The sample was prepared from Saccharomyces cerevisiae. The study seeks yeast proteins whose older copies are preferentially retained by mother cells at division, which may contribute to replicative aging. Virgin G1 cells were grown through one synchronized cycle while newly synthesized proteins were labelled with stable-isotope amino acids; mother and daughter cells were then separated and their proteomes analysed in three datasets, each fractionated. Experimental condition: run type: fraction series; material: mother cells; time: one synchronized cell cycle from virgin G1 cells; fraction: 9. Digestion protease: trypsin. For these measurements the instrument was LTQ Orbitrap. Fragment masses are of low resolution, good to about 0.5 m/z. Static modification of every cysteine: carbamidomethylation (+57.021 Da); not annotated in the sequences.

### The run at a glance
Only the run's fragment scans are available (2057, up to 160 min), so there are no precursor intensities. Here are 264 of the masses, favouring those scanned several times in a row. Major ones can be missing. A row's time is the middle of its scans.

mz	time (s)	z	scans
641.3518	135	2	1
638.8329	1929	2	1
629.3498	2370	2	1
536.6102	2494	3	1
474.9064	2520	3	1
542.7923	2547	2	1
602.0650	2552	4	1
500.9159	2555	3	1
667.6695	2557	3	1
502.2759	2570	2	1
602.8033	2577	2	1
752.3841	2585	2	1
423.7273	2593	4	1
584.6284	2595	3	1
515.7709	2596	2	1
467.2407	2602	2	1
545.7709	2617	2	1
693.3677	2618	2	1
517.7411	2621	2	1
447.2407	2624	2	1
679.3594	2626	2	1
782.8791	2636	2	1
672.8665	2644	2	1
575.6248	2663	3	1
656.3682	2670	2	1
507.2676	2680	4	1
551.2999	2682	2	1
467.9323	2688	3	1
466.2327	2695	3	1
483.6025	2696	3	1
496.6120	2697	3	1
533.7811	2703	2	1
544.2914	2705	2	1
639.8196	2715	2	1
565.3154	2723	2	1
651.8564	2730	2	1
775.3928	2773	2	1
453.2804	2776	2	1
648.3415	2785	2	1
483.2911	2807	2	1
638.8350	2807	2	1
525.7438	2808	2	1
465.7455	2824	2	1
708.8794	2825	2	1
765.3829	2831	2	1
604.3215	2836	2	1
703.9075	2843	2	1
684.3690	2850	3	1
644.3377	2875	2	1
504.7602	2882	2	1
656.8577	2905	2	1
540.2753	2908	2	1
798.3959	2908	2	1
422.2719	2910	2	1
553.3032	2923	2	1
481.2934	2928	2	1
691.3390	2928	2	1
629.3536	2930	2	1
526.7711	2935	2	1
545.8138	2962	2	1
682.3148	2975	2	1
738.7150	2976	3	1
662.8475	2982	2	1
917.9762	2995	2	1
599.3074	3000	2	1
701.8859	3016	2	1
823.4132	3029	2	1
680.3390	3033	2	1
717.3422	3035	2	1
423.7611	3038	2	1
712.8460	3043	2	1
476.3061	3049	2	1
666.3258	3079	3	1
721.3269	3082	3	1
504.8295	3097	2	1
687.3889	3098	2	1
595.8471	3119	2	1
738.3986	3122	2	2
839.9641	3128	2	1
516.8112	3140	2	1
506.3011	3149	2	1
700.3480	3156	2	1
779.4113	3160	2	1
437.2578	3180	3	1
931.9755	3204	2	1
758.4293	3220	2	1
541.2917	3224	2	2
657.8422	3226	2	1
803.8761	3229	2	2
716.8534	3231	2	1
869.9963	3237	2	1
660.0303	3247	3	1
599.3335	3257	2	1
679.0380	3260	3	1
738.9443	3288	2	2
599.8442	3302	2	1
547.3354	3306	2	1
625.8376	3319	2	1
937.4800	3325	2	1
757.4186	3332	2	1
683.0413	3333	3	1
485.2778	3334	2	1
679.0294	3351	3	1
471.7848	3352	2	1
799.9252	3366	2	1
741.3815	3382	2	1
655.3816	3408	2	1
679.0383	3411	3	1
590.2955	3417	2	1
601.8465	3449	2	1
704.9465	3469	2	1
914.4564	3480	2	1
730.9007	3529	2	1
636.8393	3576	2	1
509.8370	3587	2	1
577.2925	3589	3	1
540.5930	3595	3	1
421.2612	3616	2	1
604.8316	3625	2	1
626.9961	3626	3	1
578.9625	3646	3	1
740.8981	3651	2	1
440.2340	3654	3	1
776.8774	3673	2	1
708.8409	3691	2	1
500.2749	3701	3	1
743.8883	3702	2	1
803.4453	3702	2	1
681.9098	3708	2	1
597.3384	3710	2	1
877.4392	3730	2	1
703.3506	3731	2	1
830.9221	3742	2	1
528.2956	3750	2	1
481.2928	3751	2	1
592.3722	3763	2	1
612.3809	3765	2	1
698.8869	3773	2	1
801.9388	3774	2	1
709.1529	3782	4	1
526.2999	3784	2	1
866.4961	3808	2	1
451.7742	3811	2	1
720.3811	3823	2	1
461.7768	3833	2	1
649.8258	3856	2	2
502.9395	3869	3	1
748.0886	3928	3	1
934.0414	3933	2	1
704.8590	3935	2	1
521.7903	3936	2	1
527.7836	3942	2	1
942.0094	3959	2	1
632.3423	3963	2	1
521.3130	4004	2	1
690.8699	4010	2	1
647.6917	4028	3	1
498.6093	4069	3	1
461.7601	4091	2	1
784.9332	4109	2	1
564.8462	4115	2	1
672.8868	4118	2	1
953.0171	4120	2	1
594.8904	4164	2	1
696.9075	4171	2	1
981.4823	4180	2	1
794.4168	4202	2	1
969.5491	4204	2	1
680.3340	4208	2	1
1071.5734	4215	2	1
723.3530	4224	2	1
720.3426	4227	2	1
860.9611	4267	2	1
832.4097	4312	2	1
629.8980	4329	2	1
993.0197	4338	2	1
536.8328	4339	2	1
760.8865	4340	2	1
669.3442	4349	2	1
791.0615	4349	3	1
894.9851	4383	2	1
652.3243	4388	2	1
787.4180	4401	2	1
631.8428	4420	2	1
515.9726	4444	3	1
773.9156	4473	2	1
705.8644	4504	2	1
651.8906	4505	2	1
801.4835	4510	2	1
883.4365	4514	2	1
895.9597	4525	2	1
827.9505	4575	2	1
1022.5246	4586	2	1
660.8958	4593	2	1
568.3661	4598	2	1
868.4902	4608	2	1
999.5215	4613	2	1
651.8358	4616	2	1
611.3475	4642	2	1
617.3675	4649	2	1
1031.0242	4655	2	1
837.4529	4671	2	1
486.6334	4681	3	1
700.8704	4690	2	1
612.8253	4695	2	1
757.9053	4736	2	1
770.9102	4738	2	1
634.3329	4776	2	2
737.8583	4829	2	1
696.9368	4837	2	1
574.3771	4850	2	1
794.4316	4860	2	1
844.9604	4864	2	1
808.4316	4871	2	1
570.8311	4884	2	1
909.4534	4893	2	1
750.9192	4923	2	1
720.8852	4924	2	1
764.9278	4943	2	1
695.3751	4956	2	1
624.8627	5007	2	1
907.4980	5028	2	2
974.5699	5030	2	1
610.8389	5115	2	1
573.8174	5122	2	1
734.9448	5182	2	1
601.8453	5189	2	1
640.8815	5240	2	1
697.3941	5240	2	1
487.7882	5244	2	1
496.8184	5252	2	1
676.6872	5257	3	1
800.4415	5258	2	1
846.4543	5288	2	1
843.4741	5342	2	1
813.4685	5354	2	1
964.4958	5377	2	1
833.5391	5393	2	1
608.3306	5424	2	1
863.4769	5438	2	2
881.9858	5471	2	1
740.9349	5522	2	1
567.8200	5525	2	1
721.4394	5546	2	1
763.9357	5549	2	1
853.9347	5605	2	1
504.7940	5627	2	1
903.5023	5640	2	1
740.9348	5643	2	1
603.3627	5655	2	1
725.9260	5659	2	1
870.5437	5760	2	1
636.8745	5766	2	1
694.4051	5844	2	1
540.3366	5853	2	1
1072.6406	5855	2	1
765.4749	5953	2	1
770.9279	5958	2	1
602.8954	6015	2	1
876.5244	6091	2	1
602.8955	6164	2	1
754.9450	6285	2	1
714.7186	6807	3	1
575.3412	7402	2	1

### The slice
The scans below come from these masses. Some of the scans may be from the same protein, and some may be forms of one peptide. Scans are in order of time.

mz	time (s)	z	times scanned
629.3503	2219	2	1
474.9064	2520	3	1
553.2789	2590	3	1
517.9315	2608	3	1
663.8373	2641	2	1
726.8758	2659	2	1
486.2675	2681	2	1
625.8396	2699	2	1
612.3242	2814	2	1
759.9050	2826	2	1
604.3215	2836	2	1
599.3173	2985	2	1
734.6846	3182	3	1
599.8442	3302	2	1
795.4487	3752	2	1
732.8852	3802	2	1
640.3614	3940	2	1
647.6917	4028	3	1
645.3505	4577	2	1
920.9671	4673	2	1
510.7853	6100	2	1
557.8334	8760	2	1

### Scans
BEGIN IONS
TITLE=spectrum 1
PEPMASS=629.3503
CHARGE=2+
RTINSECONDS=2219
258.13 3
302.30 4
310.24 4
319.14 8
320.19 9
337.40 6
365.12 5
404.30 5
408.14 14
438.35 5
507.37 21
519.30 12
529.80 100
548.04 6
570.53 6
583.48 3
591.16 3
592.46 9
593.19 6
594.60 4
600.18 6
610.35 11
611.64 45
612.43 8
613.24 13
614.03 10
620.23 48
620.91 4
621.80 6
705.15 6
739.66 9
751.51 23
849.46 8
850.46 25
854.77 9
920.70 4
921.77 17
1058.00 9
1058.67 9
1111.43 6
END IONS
Ranked matches: {"AQHAVILDQEK[+6.0201]": 0.99}
Source protein: Small ribosomal subunit protein eS25A (RPS25A, Q3E792) (or a close relative)
Ion assignments: 319.14: b3-H2O, 320.19: b3-NH3, 337.40: b3, 408.14: b4, 507.37: b5, 529.80: y9++, 592.46: a6, 751.51: y6, 850.46: y7, 921.77: y8, 1058.67: y9

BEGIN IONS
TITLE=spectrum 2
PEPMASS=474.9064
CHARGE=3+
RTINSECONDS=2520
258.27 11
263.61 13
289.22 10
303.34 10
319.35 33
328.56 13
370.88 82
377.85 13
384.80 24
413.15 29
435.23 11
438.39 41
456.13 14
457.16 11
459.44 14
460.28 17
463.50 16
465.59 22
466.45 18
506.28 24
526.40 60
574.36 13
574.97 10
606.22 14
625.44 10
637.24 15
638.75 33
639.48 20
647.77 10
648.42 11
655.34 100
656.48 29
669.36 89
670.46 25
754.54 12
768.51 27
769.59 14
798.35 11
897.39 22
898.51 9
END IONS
Ranked matches: {"YRGEYVEIHEK": 0.99}
Source protein: GTPase-activating protein GYP5 (GYP5, Q12344)
Ion assignments: 258.27: y2-H2O, 319.35: y5-H2O++, 328.56: y5++, 377.85: y6++, 384.80: b6++, 413.15: y3, 459.44: y7++, 506.28: b4, 526.40: y4, 574.36: b9++, 638.75: b10++, 655.34: y5, 656.48: y5 13C, 669.36: b5, 670.46: b5 13C, 754.54: y6, 768.51: b6, 769.59: b6 13C, 897.39: b7, 898.51: b7 13C

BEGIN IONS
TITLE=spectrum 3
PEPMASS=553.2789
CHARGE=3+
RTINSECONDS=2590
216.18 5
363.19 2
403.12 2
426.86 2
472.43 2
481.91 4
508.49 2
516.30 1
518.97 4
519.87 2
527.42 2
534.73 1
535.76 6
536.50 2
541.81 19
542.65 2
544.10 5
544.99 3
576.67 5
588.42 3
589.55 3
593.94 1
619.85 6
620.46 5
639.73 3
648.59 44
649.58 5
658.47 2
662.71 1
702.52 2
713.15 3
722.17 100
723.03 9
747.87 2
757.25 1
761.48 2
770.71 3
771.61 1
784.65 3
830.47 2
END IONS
Ranked matches: {"TNFGSDAIHKDEPVK": 0.99}
Source protein: Something about silencing protein 5 (SAS5, Q99314)
Ion assignments: 216.18: b2, 363.19: b3, 403.12: b4-NH3, 518.97: y9++, 619.85: y11++, 648.59: y12++, 722.17: y13++

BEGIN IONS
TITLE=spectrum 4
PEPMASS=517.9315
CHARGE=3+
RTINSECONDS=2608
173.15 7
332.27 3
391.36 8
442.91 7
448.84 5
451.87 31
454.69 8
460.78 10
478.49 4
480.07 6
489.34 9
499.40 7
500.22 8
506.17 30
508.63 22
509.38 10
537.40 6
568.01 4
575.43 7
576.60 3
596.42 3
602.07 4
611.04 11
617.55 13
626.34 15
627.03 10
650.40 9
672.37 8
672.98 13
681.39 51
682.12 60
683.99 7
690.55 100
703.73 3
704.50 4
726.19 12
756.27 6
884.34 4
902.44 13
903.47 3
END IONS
Ranked matches: {"TAQVHIPTENEANK": 0.99}
Source protein: Bud neck protein 5 (BNI5, P53890)
Ion assignments: 173.15: b2, 332.27: y3, 442.91: y8-H2O++, 451.87: y8++, 460.78: y12+++, 489.34: b9++, 499.40: y9-H2O++, 508.63: y9++, 509.38: a5, 575.43: y5, 576.60: y5 13C, 611.04: b11++, 617.55: y11-H2O++, 626.34: y11++, 650.40: b6, 681.39: y12-H2O++, 690.55: y12++, 704.50: y6, 726.19: y13++, 902.44: y8, 903.47: y8 13C

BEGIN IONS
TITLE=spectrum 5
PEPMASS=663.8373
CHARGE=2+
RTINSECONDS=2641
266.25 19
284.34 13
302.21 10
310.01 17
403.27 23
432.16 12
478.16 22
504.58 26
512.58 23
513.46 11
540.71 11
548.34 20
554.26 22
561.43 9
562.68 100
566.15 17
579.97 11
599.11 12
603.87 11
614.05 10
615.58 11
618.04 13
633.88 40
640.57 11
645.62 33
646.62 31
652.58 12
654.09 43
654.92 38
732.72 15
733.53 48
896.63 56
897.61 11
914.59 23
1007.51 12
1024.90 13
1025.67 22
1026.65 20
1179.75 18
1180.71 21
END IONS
Ranked matches: {"SDVEYSSGVLHK[+6.0201]": 0.99}
Source protein: Pre-mRNA-processing factor 19 (PRP19, P32523)
Ion assignments: 284.34: b3-H2O, 302.21: b3, 403.27: a4 or y3, 562.68: y10++, 733.53: y7, 896.63: y8, 897.61: y8 13C, 1025.67: y9

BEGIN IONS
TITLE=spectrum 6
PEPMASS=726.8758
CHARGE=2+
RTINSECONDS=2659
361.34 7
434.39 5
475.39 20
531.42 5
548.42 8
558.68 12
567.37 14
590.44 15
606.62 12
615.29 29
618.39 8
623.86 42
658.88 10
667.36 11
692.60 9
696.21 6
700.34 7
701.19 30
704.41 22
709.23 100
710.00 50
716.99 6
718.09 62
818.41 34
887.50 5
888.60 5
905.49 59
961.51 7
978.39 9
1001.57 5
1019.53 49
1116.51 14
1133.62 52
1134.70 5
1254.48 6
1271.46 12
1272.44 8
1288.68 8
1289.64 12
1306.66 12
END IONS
Ranked matches: {"DITYPEKLQSMK": 0.70}
Source protein: Protein SOP4 (SOP4, P39543), if the peptide is right
Ion assignments: 475.39: b4-H2O or y4-H2O, 590.44: b5, 606.62: y5, 718.09: parent-H2O++, 1288.68: b11-H2O, 1289.64: b11-NH3, 1306.66: b11

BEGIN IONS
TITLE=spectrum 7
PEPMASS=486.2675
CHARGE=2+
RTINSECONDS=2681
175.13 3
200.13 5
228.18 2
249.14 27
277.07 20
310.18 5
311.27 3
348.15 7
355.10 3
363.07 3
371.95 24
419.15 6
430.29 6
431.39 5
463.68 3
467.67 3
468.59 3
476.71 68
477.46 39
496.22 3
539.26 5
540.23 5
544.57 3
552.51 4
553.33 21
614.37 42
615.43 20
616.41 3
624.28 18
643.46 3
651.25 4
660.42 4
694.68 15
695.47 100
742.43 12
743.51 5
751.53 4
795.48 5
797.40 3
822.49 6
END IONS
Ranked matches: {"YIAAGSLDR[+6.0201]": 0.95}
Source protein: General transcriptional corepressor TUP1 (TUP1, P16649)
Ion assignments: 249.14: a2, 277.07: b2, 348.15: b3, 419.15: b4, 496.22: y4, 553.33: y5, 624.28: y6, 695.47: y7

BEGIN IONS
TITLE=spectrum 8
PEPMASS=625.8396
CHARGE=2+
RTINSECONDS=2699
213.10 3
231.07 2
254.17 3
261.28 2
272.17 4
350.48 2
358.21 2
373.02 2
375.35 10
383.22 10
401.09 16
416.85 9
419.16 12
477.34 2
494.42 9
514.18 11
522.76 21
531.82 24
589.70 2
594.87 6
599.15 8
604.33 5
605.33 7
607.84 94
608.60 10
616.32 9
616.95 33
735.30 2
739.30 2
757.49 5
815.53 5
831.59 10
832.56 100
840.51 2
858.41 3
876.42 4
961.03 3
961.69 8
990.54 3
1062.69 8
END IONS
Ranked matches: {"STTEPIQLNNK[+6.0201]": 0.99}
Source protein: Transposon Ty1-DR6 Gag-Pol polyprotein (TY1B-DR6, P0C2I3) (or a close relative)
Ion assignments: 272.17: b3-H2O, 416.85: y7++, 419.16: b4, 477.34: y4-NH3, 494.42: y4, 531.82: y9++, 605.33: y5-NH3, 616.95: parent-H2O++, 757.49: b7, 815.53: y7-NH3, 832.56: y7, 961.69: y8, 1062.69: y9

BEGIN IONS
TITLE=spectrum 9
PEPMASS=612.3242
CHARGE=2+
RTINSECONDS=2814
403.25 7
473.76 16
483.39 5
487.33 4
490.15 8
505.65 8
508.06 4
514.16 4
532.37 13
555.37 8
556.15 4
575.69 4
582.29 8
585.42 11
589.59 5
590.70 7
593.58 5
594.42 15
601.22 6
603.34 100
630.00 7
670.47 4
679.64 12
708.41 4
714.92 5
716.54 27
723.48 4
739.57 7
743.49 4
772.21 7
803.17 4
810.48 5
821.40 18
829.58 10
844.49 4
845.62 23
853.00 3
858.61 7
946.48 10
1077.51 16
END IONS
Ranked matches: {"GGYTEIAELHK[+6.0201]": 0.99}
Source protein: Monothiol glutaredoxin-7 (GRX7, P38068)
Ion assignments: 403.25: y3, 473.76: y8++, 490.15: b5-H2O, 508.06: b5, 532.37: y4, 555.37: y9++, 585.42: y5-H2O, 716.54: y6, 821.40: b8, 845.62: y7, 946.48: y8

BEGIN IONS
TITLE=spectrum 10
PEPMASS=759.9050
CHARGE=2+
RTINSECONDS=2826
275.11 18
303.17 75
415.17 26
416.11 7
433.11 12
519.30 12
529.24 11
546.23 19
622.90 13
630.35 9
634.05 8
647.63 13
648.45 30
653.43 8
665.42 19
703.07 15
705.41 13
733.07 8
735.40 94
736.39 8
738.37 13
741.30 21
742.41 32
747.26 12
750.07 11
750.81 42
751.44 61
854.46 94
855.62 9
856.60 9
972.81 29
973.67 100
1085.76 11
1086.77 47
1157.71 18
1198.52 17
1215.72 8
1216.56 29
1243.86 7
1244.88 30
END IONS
Ranked matches: {"NCSAILLSETDK[+6.0201]R[+6.0201]": 0.99}
Source protein: DNA-directed RNA polymerase III subunit RPC1 (RPO31, P04051)
Ion assignments: 275.11: b2, 415.17: b4-H2O, 433.11: b4, 529.24: b5-NH3, 546.23: b5, 622.90: y11++, 703.07: y12++, 750.81: parent-H2O++, 973.67: y8, 1086.77: y9, 1157.71: y10, 1244.88: y11

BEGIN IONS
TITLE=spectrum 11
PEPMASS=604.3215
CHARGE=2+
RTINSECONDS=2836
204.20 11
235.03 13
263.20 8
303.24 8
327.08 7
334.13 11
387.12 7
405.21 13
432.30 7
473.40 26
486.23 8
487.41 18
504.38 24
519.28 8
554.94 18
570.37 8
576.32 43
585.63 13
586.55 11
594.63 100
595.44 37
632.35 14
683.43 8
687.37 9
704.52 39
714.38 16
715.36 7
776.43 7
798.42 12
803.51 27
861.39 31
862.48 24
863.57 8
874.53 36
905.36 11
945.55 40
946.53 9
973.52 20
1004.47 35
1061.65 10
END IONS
Ranked matches: {"SFVAVQGSEVGK": 0.99}
Source protein: Myosin tail region-interacting protein MTI1 (BBC1, P47068)
Ion assignments: 204.20: y2, 235.03: b2, 303.24: y3, 334.13: b3, 387.12: b4-H2O, 405.21: b4, 432.30: y4, 486.23: b5-H2O, 487.41: y10++, 504.38: b5, 519.28: y5, 576.32: y6, 632.35: b6, 687.37: y7-NH3, 704.52: y7, 776.43: b8, 803.51: y8, 874.53: y9, 905.36: b9, 973.52: y10, 1004.47: b10, 1061.65: b11

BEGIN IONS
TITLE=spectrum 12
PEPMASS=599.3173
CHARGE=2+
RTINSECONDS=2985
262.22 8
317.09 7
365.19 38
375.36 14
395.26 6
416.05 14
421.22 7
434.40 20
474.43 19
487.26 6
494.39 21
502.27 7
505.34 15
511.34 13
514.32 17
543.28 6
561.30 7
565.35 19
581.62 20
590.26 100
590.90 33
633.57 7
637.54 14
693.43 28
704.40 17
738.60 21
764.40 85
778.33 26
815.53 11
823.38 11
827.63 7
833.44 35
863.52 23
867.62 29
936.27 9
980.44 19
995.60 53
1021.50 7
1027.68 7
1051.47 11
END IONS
Ranked matches: {"M[+15.9949]NLVSNEQIK[+6.0201]": 0.45}
Source protein: Ribonuclease 3 (RNT1, Q02555), if the peptide is right
Ion assignments: 262.22: b2, 375.36: b3, 474.43: b4, 505.34: y4-H2O, 543.28: b5-H2O, 561.30: b5, 590.26: parent-H2O++, 637.54: y5, 823.38: y7, 1027.68: b9-H2O

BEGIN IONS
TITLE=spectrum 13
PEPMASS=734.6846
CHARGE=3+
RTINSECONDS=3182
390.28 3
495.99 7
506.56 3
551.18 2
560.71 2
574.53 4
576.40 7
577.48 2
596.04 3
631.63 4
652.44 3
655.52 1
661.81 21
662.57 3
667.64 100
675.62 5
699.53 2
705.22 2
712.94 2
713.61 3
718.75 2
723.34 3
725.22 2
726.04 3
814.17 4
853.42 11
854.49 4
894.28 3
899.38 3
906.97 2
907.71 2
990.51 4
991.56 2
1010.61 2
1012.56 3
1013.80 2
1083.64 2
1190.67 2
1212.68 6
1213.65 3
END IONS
Ranked matches: {"SDGRPWTVIAEHNYGEGSAR": 0.90}
Source protein: Homocitrate dehydratase, mitochondrial (ACO2, P39533)
Ion assignments: 390.28: y4, 576.40: y6, 577.48: y6 13C, 596.04: y11++, 652.44: y12++, 661.81: y18-NH3+++ or y18-H2O+++, 667.64: y18+++, 675.62: b12++, 814.17: b14++, 853.42: y8, 854.49: y8 13C, 894.28: y16++, 899.38: b8, 990.51: y9, 1012.56: b9, 1083.64: b10, 1190.67: y11, 1212.68: b11, 1213.65: b11 13C

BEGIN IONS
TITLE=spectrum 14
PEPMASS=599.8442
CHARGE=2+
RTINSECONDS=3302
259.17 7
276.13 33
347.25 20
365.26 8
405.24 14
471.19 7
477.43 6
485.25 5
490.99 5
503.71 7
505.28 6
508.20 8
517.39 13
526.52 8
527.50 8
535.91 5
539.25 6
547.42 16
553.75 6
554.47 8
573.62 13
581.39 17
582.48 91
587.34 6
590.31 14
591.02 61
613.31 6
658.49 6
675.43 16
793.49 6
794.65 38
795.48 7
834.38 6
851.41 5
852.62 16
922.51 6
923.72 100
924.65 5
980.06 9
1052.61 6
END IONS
Ranked matches: {"FQELQTVSIK[+6.0201]": 0.30}
Source protein: DNA-directed RNA polymerase I subunit RPA135 (RPA135, P22138), if the peptide is right
Ion assignments: 259.17: b2-NH3, 276.13: b2, 405.24: b3, 517.39: y9-H2O++, 526.52: y9++, 591.02: parent-H2O++, 794.65: y7, 795.48: y7 13C, 923.72: y8, 924.65: y8 13C

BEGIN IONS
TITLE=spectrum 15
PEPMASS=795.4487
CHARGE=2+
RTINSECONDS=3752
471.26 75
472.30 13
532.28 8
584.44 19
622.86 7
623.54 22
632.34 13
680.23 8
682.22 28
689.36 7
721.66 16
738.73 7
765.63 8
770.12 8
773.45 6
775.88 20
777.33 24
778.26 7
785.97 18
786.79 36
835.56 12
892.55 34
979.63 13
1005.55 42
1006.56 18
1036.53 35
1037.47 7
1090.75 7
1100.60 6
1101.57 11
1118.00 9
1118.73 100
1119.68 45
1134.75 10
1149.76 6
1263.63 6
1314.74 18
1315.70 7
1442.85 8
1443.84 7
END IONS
Ranked matches: {"IVDLLGSPTAPLHEK": 0.99}
Source protein: Nucleolar pre-ribosomal-associated protein 1 (URB1, P34241)
Ion assignments: 622.86: y12-H2O++, 623.54: y5, 632.34: y12++, 689.36: y13++, 777.33: b8-H2O or y7-H2O, 786.79: parent-H2O++, 892.55: y8, 979.63: y9, 1036.53: y10, 1037.47: y10 13C, 1314.74: b13, 1315.70: b13 13C

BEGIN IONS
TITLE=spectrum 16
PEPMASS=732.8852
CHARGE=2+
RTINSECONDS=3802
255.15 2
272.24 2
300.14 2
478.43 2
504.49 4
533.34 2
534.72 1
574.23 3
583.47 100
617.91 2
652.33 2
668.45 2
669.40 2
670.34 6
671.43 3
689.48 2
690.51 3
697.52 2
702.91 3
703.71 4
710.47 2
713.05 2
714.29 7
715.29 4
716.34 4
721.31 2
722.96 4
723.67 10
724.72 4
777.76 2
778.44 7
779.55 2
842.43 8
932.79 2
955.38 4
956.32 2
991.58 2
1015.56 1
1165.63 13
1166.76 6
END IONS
Ranked matches: {"WIPLLTAHENDR": 0.99}
Source protein: Elongation factor 1 alpha-like protein (HBS1, P32769)
Ion assignments: 533.34: y4, 583.47: y10++, 670.34: y5, 723.67: parent-H2O++, 842.43: y7, 932.79: b8, 955.38: y8, 956.32: y8 13C, 1165.63: y10, 1166.76: y10 13C

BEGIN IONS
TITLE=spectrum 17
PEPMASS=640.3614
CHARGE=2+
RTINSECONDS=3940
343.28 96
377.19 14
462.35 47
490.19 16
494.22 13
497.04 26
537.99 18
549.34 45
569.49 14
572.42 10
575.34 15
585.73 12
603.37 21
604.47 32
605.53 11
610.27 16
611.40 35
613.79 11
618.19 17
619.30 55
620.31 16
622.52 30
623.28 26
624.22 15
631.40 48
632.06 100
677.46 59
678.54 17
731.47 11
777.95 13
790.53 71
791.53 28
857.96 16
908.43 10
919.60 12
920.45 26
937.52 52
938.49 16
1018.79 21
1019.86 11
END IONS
Ranked matches: {"FNDIIQSLPAR[+6.0201]": 0.99}
Source protein: Protein TBF1 (TBF1, Q02457)
Ion assignments: 377.19: b3, 462.35: y4, 490.19: b4, 549.34: y5, 575.34: a5, 603.37: b5, 631.40: parent-H2O++, 677.46: y6, 678.54: y6 13C, 731.47: b6, 790.53: y7, 791.53: y7 13C, 1018.79: y9, 1019.86: y9 13C

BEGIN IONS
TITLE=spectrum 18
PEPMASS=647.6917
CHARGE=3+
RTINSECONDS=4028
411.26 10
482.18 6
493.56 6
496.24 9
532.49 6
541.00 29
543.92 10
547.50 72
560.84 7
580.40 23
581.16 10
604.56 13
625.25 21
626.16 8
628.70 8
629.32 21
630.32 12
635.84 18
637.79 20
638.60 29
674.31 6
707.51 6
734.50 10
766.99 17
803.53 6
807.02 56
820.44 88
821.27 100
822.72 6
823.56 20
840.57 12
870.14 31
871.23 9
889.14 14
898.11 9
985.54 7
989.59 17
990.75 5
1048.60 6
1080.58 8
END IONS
Ranked matches: {"EAK[+6.0201]PFLEEGISSHLIMK[+6.0201]": 0.85}
Source protein: T-complex protein 1 subunit eta (CCT7, P42943)
Ion assignments: 411.26: b7++ or y7++, 496.24: y9++, 604.56: b11++ or y16+++, 625.25: y11++, 629.32: y5-H2O, 674.31: b6-H2O, 734.50: y6, 820.44: b15-H2O++, 821.27: y7 or b7

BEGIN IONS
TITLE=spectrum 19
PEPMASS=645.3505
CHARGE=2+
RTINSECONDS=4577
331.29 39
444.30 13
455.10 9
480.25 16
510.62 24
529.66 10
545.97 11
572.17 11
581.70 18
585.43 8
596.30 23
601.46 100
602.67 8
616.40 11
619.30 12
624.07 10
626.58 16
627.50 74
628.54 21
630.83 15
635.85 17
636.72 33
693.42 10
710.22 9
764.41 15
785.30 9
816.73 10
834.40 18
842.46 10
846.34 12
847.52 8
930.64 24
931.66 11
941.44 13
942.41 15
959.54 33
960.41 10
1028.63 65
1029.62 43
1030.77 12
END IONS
Ranked matches: {"FIVDGQWLPSK": 0.90}
Source protein: Signal transduction protein MDG1 (MDG1, P53885)
Ion assignments: 331.29: y3, 444.30: y4, 572.17: y10++, 636.72: parent-H2O++, 846.34: b7, 847.52: b7 13C, 930.64: y8, 931.66: y8 13C, 941.44: b8-H2O, 959.54: b8, 960.41: b8 13C, 1029.62: y9, 1030.77: y9 13C

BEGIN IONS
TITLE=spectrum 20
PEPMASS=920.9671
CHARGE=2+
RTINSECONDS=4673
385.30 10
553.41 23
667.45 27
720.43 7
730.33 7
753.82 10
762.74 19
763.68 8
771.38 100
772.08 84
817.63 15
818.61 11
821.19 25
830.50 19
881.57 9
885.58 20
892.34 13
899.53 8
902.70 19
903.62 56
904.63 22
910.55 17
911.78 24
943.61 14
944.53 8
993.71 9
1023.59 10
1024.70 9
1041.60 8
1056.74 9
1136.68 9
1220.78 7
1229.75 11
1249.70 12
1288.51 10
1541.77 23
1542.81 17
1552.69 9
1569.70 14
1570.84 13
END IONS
Ranked matches: {"QTNDYYILYNPALPR": 0.99}
Source protein: General transcriptional corepressor TUP1 (TUP1, P16649)
Ion assignments: 385.30: y3, 553.41: y5, 667.45: y6, 830.50: y7, 943.61: y8, 944.53: y8 13C, 1056.74: y9, 1288.51: b10, 1541.77: a13, 1552.69: b13-NH3, 1569.70: b13, 1570.84: b13 13C

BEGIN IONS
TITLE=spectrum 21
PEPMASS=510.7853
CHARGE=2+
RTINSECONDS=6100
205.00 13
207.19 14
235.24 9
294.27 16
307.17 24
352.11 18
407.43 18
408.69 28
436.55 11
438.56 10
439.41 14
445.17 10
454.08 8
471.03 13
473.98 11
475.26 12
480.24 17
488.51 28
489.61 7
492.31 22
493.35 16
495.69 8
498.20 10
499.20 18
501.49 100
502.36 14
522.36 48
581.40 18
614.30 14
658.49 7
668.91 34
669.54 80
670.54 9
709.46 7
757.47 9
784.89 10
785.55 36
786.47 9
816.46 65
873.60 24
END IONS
Ranked matches: no reliable match

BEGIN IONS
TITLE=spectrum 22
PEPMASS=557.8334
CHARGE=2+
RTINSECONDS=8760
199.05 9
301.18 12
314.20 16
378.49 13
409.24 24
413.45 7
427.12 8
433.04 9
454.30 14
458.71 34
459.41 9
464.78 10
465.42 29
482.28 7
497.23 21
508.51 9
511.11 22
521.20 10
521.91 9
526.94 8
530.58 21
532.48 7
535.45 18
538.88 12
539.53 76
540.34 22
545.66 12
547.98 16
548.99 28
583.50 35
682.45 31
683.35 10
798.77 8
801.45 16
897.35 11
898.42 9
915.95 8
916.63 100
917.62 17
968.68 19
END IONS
Ranked matches: {"VVDLVRQASK": 0.99}
Source protein: a variant or close relative of Homocitrate dehydratase, mitochondrial (ACO2, P39533)
Ion assignments: 199.05: b2, 314.20: b3, 409.24: b4-H2O, 427.12: b4, 458.71: y8++, 508.51: y9++ or b5-H2O, 548.99: parent-H2O++, 682.45: b6, 683.35: b6 13C, 801.45: y7, 916.63: y8, 917.62: y8 13C, 968.68: b9

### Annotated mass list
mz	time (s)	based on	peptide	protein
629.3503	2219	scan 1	AQHAVILDQEK[+6.0201]	RPS25A (or a close relative)
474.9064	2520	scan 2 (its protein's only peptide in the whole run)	YRGEYVEIHEK	GYP5 (rests on one peptide)
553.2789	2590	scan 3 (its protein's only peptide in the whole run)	TNFGSDAIHKDEPVK	SAS5 (rests on one peptide)
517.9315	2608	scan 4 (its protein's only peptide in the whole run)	TAQVHIPTENEANK	BNI5 (rests on one peptide)
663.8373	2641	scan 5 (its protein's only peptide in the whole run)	SDVEYSSGVLHK[+6.0201]	PRP19 (rests on one peptide)
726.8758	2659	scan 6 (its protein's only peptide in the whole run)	DITYPEKLQSMK (uncertain)	SOP4, if the peptide is right (rests on one peptide)
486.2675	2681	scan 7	YIAAGSLDR[+6.0201]	TUP1
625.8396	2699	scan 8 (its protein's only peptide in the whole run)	STTEPIQLNNK[+6.0201]	TY1B-DR6 (or a close relative) (rests on one peptide)
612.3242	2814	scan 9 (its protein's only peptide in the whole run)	GGYTEIAELHK[+6.0201]	GRX7 (rests on one peptide)
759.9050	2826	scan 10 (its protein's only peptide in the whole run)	NCSAILLSETDK[+6.0201]R[+6.0201]	RPO31 (rests on one peptide)
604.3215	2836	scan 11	SFVAVQGSEVGK	BBC1
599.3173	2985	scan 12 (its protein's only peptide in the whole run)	M[+15.9949]NLVSNEQIK[+6.0201] (only a guess)	RNT1, if the peptide is right (rests on one peptide)
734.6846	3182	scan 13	SDGRPWTVIAEHNYGEGSAR	ACO2
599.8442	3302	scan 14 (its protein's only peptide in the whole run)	FQELQTVSIK[+6.0201] (only a guess)	RPA135, if the peptide is right (rests on one peptide)
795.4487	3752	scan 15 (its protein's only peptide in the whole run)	IVDLLGSPTAPLHEK	URB1 (rests on one peptide)
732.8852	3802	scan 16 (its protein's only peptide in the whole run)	WIPLLTAHENDR	HBS1 (rests on one peptide)
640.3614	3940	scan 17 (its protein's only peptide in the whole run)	FNDIIQSLPAR[+6.0201]	TBF1 (rests on one peptide)
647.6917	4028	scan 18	EAK[+6.0201]PFLEEGISSHLIMK[+6.0201]	CCT7
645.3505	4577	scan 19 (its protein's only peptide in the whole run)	FIVDGQWLPSK	MDG1 (rests on one peptide)
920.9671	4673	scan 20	QTNDYYILYNPALPR	TUP1
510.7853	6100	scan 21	unknown	-
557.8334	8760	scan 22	VVDLVRQASK	a variant or close relative of ACO2

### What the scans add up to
- Scans 7 and 20: 2 peptides of General transcriptional corepressor TUP1 (TUP1, P16649). These scans cover residues 317-331 and 541-549 of its 713 residues.
- Scans 13 and 22: 2 peptides of Homocitrate dehydratase, mitochondrial (ACO2, P39533) or of its close relatives.